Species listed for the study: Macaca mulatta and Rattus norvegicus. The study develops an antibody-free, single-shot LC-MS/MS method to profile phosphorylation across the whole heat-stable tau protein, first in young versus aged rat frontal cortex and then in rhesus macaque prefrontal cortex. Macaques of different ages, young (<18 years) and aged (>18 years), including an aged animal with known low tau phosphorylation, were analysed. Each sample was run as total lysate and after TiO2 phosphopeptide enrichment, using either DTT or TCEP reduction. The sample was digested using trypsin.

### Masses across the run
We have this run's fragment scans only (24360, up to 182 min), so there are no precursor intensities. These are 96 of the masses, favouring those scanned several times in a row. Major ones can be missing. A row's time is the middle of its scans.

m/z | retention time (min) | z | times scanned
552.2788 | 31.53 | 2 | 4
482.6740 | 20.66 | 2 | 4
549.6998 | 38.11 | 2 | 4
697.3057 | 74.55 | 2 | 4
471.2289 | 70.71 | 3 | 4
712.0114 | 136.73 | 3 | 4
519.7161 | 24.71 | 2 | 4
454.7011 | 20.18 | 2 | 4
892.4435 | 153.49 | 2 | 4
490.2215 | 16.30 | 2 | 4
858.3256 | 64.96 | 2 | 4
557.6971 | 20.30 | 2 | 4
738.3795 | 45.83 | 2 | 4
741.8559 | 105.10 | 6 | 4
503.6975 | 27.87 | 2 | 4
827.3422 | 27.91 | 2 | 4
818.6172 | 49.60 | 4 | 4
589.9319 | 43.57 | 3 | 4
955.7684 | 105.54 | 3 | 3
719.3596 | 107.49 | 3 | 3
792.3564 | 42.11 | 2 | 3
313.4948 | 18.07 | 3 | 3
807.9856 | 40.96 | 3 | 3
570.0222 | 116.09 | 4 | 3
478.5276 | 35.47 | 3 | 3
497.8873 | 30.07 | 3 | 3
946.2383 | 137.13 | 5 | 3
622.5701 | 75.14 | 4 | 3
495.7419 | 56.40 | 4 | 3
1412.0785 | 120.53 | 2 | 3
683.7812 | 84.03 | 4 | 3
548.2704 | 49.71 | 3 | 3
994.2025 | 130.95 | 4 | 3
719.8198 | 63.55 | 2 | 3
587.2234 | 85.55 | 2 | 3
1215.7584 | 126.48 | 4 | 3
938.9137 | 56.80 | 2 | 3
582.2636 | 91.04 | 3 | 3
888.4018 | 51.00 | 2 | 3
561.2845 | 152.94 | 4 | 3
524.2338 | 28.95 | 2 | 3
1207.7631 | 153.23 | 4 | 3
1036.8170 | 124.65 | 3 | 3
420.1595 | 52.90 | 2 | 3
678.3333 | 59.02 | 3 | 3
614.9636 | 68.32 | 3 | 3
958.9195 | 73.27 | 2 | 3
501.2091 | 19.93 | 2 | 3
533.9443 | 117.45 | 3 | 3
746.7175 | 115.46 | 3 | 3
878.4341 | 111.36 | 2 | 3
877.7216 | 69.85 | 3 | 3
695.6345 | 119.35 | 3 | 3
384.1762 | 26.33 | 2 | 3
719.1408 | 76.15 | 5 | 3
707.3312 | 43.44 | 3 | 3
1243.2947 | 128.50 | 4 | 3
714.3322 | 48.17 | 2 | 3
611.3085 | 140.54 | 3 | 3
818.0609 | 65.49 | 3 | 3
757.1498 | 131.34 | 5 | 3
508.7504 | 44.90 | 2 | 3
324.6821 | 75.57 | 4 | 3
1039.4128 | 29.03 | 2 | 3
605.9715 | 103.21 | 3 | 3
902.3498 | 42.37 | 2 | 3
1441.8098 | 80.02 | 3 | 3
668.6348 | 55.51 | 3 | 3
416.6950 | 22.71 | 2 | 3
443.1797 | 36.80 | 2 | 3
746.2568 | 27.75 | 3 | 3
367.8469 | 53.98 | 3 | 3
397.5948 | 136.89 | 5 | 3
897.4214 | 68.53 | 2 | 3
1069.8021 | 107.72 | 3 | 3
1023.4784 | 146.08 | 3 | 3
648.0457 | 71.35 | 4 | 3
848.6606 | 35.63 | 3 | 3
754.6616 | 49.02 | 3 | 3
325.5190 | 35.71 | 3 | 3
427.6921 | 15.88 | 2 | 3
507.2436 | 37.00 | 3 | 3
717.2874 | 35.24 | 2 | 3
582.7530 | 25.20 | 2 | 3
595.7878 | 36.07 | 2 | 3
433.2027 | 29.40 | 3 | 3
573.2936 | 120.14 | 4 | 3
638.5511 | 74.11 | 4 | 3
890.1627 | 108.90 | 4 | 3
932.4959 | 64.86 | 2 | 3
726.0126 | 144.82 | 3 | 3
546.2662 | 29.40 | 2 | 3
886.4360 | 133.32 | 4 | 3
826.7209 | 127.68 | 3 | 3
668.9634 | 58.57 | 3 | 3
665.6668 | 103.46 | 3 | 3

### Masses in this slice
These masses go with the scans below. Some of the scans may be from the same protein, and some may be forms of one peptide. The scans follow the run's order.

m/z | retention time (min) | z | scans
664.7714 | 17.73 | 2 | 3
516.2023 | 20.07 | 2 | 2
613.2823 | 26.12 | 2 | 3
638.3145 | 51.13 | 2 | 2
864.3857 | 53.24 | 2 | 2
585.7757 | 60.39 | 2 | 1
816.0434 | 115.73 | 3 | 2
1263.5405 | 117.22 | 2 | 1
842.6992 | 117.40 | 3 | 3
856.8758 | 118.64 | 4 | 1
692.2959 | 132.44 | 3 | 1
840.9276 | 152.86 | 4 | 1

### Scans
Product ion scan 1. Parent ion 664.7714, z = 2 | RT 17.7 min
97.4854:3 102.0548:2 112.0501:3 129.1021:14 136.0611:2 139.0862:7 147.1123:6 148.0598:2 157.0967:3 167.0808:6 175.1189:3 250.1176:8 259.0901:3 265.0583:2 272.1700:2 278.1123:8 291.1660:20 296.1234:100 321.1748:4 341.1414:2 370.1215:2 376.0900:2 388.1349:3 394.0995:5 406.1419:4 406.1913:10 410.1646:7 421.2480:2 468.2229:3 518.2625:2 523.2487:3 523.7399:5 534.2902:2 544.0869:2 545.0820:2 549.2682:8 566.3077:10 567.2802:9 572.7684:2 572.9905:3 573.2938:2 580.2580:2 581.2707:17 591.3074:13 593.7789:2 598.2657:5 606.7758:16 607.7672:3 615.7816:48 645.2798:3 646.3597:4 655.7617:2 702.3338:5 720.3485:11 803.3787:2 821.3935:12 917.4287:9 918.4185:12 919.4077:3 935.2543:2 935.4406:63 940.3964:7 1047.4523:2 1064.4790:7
Identified fragments:
102.0548	immonium E
129.1021	y1-H2O+
147.1123	y1+
167.0808	b2-H3PO4+
265.0583	b2+
291.1660	y3+
296.1234	b3-H3PO4+
341.1414	PEN internal
376.0900	b3-H2O+
394.0995	b3+
406.1913	y4+
410.1646	b4-H3PO4+
468.2229	y9++
523.7399	y10-H2O++
534.2902	y5+
573.2938	y6-H2O+
581.2707	y11++
591.3074	y6+
615.7816	prec-H3PO4++
655.7617	prec-H2O++
702.3338	y7-H2O+
720.3485	y7+
803.3787	y8-H2O+
821.3935	y8+
917.4287	y9-H2O+
918.4185	y9-NH3+
935.4406	y9+
940.3964	b9-H3PO4+
1047.4523	y10-NH3+
1064.4790	y10+
First choice: S(ph)PENTEGKDGSK
Conf.: 99%
From: High mobility group nucleosome-binding domain-containing protein 3 (HMGN3, A0A1D5QS05)

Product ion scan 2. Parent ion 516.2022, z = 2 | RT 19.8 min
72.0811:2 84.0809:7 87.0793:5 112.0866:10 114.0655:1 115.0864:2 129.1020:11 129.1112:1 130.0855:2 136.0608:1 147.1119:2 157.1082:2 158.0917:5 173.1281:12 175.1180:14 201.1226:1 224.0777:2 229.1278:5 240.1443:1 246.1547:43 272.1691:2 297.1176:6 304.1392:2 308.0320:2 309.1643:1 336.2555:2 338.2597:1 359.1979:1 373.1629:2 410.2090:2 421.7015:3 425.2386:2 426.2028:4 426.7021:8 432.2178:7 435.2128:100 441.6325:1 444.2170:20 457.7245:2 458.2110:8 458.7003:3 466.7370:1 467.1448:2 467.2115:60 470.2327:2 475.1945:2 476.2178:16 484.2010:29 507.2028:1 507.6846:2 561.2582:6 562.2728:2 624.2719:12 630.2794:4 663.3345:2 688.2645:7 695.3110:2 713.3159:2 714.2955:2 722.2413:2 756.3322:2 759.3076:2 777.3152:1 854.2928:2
Identified fragments:
112.0866	immonium R-NH3
129.1112	a1+
157.1082	y1-H2O+
158.0917	y1-NH3+
175.1180	y1+
229.1278	y2-NH3+
240.1443	b2-CH4SO+
246.1547	y2+
304.1392	b2+
373.1629	b3-H3PO4+
432.2178	y4+
467.2115	prec-H3PO4++
484.2010	prec-CH4SO++
507.6846	prec-NH3++
561.2582	y5+
630.2794	y6-H3PO4+
688.2645	b6-H3PO4+
722.2413	b6-CH4SO+
759.3076	b7-H3PO4+
777.3152	y7-H3PO4+
First choice: RM(ox)S(ph)EGEAR
Conf.: 99%
From: Erythrocyte membrane protein band 4.1 like 1 (EPB41L1, F6UAX5)

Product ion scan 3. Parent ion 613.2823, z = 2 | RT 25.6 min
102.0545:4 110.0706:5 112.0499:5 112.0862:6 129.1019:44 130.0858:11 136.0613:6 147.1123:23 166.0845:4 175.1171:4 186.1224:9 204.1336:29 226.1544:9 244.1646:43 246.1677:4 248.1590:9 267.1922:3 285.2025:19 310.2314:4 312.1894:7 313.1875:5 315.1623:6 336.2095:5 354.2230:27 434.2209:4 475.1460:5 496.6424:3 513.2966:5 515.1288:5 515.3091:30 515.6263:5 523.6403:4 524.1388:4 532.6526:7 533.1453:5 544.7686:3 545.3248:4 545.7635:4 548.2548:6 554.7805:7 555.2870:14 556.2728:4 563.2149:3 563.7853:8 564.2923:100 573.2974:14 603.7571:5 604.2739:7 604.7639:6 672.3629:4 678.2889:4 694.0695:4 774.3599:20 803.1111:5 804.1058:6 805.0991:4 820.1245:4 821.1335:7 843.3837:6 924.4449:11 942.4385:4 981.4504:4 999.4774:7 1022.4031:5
Identified fragments:
102.0545	immonium E
112.0862	immonium R-NH3
129.1019	y1-H2O+
130.0858	y1-NH3+
147.1123	y1+
186.1224	y2-H2O+
204.1336	y2+
267.1922	b2-H2O+
285.2025	b2+
315.1623	y3-H2O+
354.2230	b3-H3PO4+
434.2209	y4+
564.2923	prec-H3PO4++
604.2739	prec-H2O++
604.7639	prec-NH3++
678.2889	b5+
774.3599	y7+
843.3837	y8-H3PO4+
924.4449	b8-H3PO4+
First choice: RKS(ph)PENTEGK
Conf.: 99%
From: High mobility group nucleosome-binding domain-containing protein 3 (HMGN3, A0A1D5QS05)

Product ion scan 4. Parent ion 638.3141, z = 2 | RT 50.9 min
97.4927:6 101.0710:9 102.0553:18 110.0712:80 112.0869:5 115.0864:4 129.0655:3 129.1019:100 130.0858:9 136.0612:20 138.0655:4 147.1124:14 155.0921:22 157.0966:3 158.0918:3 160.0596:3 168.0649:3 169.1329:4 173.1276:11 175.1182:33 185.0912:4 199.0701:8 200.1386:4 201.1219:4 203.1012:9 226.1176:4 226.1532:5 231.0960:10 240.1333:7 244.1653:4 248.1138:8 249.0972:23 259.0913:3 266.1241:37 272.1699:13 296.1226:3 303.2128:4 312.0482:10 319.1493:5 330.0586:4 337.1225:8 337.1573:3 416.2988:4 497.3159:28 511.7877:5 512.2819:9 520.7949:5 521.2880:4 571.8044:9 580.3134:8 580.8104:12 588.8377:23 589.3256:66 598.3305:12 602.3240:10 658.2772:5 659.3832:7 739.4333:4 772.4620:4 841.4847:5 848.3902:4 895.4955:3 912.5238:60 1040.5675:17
Identified fragments:
101.0710	immonium Q
102.0553	immonium E
110.0712	immonium H
112.0869	immonium R-NH3
158.0918	y1-NH3+
175.1182	y1+
248.1138	b2-H2O+
249.0972	b2-NH3+
266.1241	b2+
303.2128	y2+
319.1493	b3-H2O+
337.1573	b3+
416.2988	y3+
520.7949	y9-H3PO4++
589.3256	prec-H3PO4++
659.3832	y5+
772.4620	y6+
841.4847	y7-H3PO4+
912.5238	y8-H3PO4+
1040.5675	y9-H3PO4+
First choice: HQAS(ph)INELKR
Conf.: 99%
From: Erythrocyte membrane protein band 4.1 like 1 (EPB41L1, F6UAX5)

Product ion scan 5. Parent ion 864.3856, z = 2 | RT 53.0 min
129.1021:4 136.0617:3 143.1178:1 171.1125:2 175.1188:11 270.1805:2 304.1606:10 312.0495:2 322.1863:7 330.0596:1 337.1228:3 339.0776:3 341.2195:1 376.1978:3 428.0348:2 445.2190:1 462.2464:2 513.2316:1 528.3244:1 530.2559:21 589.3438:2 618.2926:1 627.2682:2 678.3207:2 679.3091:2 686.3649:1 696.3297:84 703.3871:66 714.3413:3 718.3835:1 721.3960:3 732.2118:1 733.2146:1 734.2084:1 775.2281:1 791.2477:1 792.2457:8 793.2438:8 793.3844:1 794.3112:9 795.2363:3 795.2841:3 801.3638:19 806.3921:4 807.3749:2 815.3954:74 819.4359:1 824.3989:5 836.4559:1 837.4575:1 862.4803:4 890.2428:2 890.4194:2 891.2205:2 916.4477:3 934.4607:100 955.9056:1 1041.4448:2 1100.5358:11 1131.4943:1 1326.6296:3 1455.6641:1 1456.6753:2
Identified fragments:
143.1178	a2+
171.1125	b2+
175.1188	y1+
270.1805	b3+
304.1606	y2+
513.2316	y4-NH3+
530.2559	y4+
589.3438	b5+
696.3297	y6-H3PO4+
718.3835	b6+
794.3112	y6+
815.3954	prec-H3PO4++
819.4359	b7+
916.4477	b8-H2O+
934.4607	b8+
1041.4448	y9-H3PO4+
1100.5358	b10-H3PO4+
1326.6296	b12-H3PO4+
1455.6641	b13-H3PO4+
1456.6753	b13-H3PO4+ 13C
First choice: AVVYRETDPS(ph)PEER
Conf.: 99%
From: Erythrocyte membrane protein band 4.1 like 1 (EPB41L1, F6UAX5)

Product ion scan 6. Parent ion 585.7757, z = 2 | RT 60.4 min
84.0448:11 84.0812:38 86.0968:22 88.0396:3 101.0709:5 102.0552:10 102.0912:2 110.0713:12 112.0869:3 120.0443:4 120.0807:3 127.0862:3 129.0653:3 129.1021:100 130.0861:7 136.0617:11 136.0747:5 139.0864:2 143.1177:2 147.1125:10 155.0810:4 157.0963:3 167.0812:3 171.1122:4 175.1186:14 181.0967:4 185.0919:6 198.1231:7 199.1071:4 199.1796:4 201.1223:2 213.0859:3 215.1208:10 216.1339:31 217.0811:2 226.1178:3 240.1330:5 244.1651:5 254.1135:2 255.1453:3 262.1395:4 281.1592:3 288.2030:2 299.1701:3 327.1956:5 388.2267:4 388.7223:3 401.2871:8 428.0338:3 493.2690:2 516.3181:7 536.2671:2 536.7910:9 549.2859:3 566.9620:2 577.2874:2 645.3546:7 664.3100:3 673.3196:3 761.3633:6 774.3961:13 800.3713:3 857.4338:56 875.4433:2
Identified fragments:
84.0448	immonium E-H2O
84.0812	immonium K-NH3
86.0968	immonium L/I
88.0396	immonium D
102.0552	immonium E
112.0869	immonium R-NH3
175.1186	y1+
198.1231	b2-H2O+
199.1071	b2-NH3+
216.1339	b2+
288.2030	y2+
299.1701	b3-H3PO4+
401.2871	y3+
493.2690	y8-H3PO4++
516.3181	y4+
645.3546	y5+
774.3961	y6+
857.4338	y7-H3PO4+
First choice: SKT(ph)EEDILR
Conf.: 99%
From: AP-1 complex-associated regulatory protein isoform a (AP1AR, F7H4C3)

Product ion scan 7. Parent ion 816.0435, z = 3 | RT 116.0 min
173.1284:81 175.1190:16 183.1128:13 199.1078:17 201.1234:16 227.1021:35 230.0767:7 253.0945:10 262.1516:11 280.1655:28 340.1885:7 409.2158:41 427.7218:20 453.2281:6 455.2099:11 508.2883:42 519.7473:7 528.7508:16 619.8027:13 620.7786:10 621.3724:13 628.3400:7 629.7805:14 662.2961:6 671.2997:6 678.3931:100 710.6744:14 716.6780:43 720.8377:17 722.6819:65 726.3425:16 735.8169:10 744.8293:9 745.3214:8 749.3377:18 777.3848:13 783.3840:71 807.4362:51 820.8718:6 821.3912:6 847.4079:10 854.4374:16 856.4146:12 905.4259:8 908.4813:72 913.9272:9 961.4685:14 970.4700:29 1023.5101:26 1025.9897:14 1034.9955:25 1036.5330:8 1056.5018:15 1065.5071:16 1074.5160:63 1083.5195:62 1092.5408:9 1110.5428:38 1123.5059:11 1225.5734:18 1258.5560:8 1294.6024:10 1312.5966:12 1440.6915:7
Identified fragments:
175.1190	y1+
183.1128	b2-H3PO4+
199.1078	PE-CO internal
227.1021	PE internal
253.0945	a2+
262.1516	y2+
280.1655	b3-H3PO4+
340.1885	LPE internal
409.2158	y3+
455.2099	PELD internal
508.2883	y4+
619.8027	b11-H3PO4++
621.3724	y5+
678.3931	y6+
722.6819	y19+++
726.3425	PELDRD internal
783.3840	prec-H3PO4+++
807.4362	y7+
847.4079	y15-H2O++
856.4146	y15++
908.4813	y8+
913.9272	y16++
961.4685	y17-H2O++
970.4700	y17++
1023.5101	y9+
1025.9897	y18-H2O++
1034.9955	y18++
1036.5330	b9-H3PO4+
1074.5160	y19-H2O++
1083.5195	y19++
1092.5408	y10-H2O+
1110.5428	y10+
1225.5734	y11+
1294.6024	y12-H2O+
1312.5966	y12+
1440.6915	y13+
First choice: S(ph)LPELDRDKSDSDTEGLVFSR
Conf.: 95%
From: Erythrocyte membrane protein band 4.1 like 1 (EPB41L1, F6UAX5)

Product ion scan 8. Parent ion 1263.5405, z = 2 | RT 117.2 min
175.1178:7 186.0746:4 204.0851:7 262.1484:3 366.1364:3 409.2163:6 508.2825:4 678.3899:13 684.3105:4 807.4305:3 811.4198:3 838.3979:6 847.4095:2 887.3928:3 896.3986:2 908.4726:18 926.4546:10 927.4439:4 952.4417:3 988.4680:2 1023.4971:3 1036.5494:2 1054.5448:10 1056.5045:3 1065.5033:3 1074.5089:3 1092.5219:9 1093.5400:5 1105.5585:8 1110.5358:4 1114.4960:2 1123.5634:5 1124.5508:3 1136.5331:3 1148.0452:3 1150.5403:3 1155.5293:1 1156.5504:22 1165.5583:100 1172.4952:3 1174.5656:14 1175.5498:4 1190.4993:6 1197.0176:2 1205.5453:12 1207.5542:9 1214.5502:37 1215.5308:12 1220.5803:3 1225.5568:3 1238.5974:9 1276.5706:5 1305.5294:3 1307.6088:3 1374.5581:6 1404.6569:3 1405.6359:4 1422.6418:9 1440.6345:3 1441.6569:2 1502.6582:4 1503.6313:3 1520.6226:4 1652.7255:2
Compared with scan 7, this peptide measures about 79.96 Da heavier. Shared peaks include that scan's y1+, y2+, y3+, y4+, y6+, y7+, y8+ and y9+. Moved by the same mass: that scan's y10+ to 1190.4993, y11+ to 1305.5294.
Identified fragments:
175.1178	y1+
262.1484	y2+
409.2163	y3+
508.2825	y4+
678.3899	y6+
807.4305	y7+
811.4198	b7+
887.3928	y15-H3PO4++
908.4726	y8+
926.4546	b8+
1023.4971	y9+
1036.5494	b9-H2O+
1054.5448	b9+
1092.5219	y10-H3PO4+
1114.4960	y19-H3PO4++
1123.5634	b10-H3PO4+
1172.4952	y10-H2O+
1190.4993	y10+
1207.5542	y11-H3PO4+
1214.5502	prec-H3PO4++
1238.5974	b11-H3PO4+
1305.5294	y11+
1374.5581	y12-H3PO4+
1502.6582	y13-H3PO4+
1520.6226	b13-H3PO4+
First choice: SLPELDRDKS(ph)DS(ph)DTEGLVFSR
Conf.: 99%
From: Erythrocyte membrane protein band 4.1 like 1 (EPB41L1, F6UAX5)

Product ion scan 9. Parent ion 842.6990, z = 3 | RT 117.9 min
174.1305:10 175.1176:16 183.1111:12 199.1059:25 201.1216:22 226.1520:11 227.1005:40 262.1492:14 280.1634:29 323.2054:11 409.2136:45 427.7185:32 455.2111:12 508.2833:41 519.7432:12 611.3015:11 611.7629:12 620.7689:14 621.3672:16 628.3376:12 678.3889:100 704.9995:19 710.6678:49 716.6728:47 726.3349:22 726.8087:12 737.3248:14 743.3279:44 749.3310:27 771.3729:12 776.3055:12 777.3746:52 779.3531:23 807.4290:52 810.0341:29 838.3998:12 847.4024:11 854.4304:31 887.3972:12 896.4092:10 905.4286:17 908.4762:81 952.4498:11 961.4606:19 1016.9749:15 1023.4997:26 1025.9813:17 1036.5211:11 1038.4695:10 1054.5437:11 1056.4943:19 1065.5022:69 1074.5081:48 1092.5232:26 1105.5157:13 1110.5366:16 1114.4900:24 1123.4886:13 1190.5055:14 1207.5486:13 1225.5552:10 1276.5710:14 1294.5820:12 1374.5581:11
Same neutral mass as scan 8, in a different charge state. A modification may sit on another residue here, which would move the fragments between the two sites. Shared peaks include scan 8's y2+, y3+, y4+, y6+, y7+, y8+, y9+ and y10+.
Identified fragments:
175.1176	y1+
183.1111	b2-H3PO4+
199.1059	PE-CO internal
227.1005	PE internal
262.1492	y2+
280.1634	b3-H3PO4+
409.2136	y3+
455.2111	PELD internal
508.2833	y4+
621.3672	y5+
678.3889	y6+
726.3349	PELDRD internal
749.3310	y19+++
807.4290	y7+
810.0341	prec-H3PO4+++
847.4024	y15-H3PO4++
908.4762	y8+
961.4606	y17-H3PO4++
1023.4997	y9+
1025.9813	y18-H3PO4++
1074.5081	y19-H3PO4++
1092.5232	y10-H3PO4+
1114.4900	y19-H2O++
1123.4886	y19++
1190.5055	y10+
1207.5486	y11-H3PO4+
1294.5820	y12-H3PO4+
1374.5581	y12-H2O+
First choice: S(ph)LPELDRDKSDS(ph)DTEGLVFSR
Conf.: 65%
Competing matches: S(ph)LPELDRDKS(ph)DSDTEGLVFSR (confidence 30%)
From: Erythrocyte membrane protein band 4.1 like 1 (EPB41L1, F6UAX5)

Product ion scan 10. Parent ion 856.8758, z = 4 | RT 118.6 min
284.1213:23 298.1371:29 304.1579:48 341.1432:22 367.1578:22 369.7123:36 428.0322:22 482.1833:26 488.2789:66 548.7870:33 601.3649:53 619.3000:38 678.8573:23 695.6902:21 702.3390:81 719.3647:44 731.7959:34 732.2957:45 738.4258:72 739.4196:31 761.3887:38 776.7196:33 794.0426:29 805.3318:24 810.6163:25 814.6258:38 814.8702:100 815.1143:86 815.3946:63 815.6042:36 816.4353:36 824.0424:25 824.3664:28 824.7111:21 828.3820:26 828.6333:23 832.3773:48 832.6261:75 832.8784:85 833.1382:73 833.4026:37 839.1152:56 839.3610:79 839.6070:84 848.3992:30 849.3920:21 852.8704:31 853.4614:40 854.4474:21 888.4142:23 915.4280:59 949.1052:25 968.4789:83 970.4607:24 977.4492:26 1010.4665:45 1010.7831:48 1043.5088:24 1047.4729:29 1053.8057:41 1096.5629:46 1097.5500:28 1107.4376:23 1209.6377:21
Identified fragments:
298.1371	b3+
304.1579	y2+
367.1578	b4-H3PO4+
369.7123	y6++
482.1833	b5-H3PO4+
488.2789	y4+
548.7870	y9++
601.3649	y5+
678.8573	y11++
695.6902	y17+++
738.4258	y6+
776.7196	y19+++
832.3773	prec-H3PO4++++
832.6261	prec-H3PO4++++ 13C
832.8784	prec-H3PO4++++ 13C2
839.1152	y28++++
839.3610	y28++++ 13C
839.6070	y28++++ 13C2
853.4614	y7+
915.4280	y23+++
949.1052	y24+++
968.4789	y8+
1096.5629	y9+
1209.6377	y10+
First choice: APES(ph)DTGDEDQDQERDTVFLKDN(deam)HLAIER
Conf.: 90%
From: Erythrocyte membrane protein band 4.1 like 1 (EPB41L1, F6UAX5)

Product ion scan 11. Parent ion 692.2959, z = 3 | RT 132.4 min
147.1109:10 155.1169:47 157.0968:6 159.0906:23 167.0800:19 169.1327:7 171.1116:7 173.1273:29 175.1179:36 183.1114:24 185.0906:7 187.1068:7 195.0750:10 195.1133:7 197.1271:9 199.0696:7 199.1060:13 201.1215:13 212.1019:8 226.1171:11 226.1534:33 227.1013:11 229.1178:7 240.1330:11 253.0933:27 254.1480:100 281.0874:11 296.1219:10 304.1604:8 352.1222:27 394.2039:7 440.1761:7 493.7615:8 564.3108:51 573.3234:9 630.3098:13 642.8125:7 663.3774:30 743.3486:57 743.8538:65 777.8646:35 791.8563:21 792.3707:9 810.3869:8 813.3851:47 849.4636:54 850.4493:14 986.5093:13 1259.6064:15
Identified fragments:
159.0906	immonium W
175.1179	y1+
183.1114	b2-H3PO4+
199.1060	PE-CO internal
227.1013	PE internal
253.0933	a2+
254.1480	b3-H3PO4+
281.0874	b2+
304.1604	y2+
352.1222	b3+
493.7615	y7++
564.3108	y4+
630.3098	y10++
663.3774	y5+
743.3486	y12++
743.8538	y12++ 13C
777.8646	y13-H3PO4++
813.3851	y14-H3PO4++
849.4636	y6+
986.5093	y7+
1259.6064	y10+
First choice: S(ph)LAAS(ph)PEGSEHWVFIER
Conf.: 99%
From: Erythrocyte membrane protein band 4.1 like 1 (EPB41L1, F6UAX5)

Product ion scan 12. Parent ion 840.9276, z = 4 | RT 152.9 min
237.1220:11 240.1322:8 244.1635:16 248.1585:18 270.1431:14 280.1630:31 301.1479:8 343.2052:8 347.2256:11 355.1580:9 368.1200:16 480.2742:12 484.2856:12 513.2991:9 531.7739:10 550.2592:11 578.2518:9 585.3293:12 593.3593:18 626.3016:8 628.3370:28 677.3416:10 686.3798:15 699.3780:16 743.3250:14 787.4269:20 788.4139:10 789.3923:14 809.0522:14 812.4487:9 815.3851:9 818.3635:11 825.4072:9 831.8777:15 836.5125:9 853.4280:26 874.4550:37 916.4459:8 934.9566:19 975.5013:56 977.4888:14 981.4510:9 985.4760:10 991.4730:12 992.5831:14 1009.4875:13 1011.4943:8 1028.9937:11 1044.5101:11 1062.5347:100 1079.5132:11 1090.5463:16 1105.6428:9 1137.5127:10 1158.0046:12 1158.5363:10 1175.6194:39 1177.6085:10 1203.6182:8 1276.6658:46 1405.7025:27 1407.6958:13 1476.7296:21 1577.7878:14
Identified fragments:
248.1585	y2+
270.1431	b3-H3PO4+
301.1479	GKD internal
347.2256	y3+
368.1200	b3+
480.2742	b5-H3PO4+
484.2856	y4+
531.7739	y10++
550.2592	a5+
578.2518	b5+
585.3293	y5+
593.3593	b6-H3PO4+
686.3798	y6+
787.4269	y7+
789.3923	y15++
853.4280	y17++
874.4550	y8+
934.9566	y18++
975.5013	y9+
985.4760	y19++
991.4730	b9+
992.5831	b10-H3PO4+
1028.9937	y20++
1044.5101	y10-H2O+
1062.5347	y10+
1079.5132	y21++
1090.5463	b10+
1105.6428	b11-H3PO4+
1175.6194	y11+
1203.6182	b11+
1276.6658	y12+
1405.7025	y13+
1476.7296	y14+
1577.7878	y15+
First choice: SLS(ph)PIIGKDVLTSTYGATAETLSTSTTTHVTK
Conf.: 90%
Competing matches: S(ph)LSPIIGKDVLTSTYGATAETLSTSTTTHVTK (confidence 5%)
From: Erythrocyte membrane protein band 4.1 like 1 (EPB41L1, F6UAX5)

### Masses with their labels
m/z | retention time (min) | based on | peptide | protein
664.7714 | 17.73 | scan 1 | S(ph)PENTEGKDGSK | HMGN3
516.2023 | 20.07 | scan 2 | RM(ox)S(ph)EGEAR | EPB41L1
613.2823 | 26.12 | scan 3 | RKS(ph)PENTEGK | HMGN3
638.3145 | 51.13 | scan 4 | HQAS(ph)INELKR | EPB41L1
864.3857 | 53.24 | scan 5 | AVVYRETDPS(ph)PEER | EPB41L1
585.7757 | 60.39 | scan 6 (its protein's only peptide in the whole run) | SKT(ph)EEDILR | AP1AR (rests on one peptide)
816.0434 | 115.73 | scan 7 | S(ph)LPELDRDKSDSDTEGLVFSR | EPB41L1
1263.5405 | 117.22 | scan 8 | SLPELDRDKS(ph)DS(ph)DTEGLVFSR | EPB41L1
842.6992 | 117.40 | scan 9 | S(ph)LPELDRDKSDS(ph)DTEGLVFSR (site uncertain) | EPB41L1
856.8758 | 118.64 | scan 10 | APES(ph)DTGDEDQDQERDTVFLKDN(deam)HLAIER | EPB41L1
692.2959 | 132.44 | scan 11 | S(ph)LAAS(ph)PEGSEHWVFIER | EPB41L1
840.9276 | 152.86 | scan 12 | SLS(ph)PIIGKDVLTSTYGATAETLSTSTTTHVTK (site uncertain) | EPB41L1

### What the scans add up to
- Scans 1 and 3: 2 peptides of High mobility group nucleosome-binding domain-containing protein 3 (HMGN3, A0A1D5QS05). These scans cover residues 4-17 of its 130 residues.
- Scans 2, 4, 5, 7, 8, 9, 10, 11 and 12: 7 peptides of Erythrocyte membrane protein band 4.1 like 1 (EPB41L1, F6UAX5). These scans cover residues 507-516, 585-601, 1139-1146, 1290-1318, 1354-1374, 1496-1527 and 1575-1588 of its 1595 residues.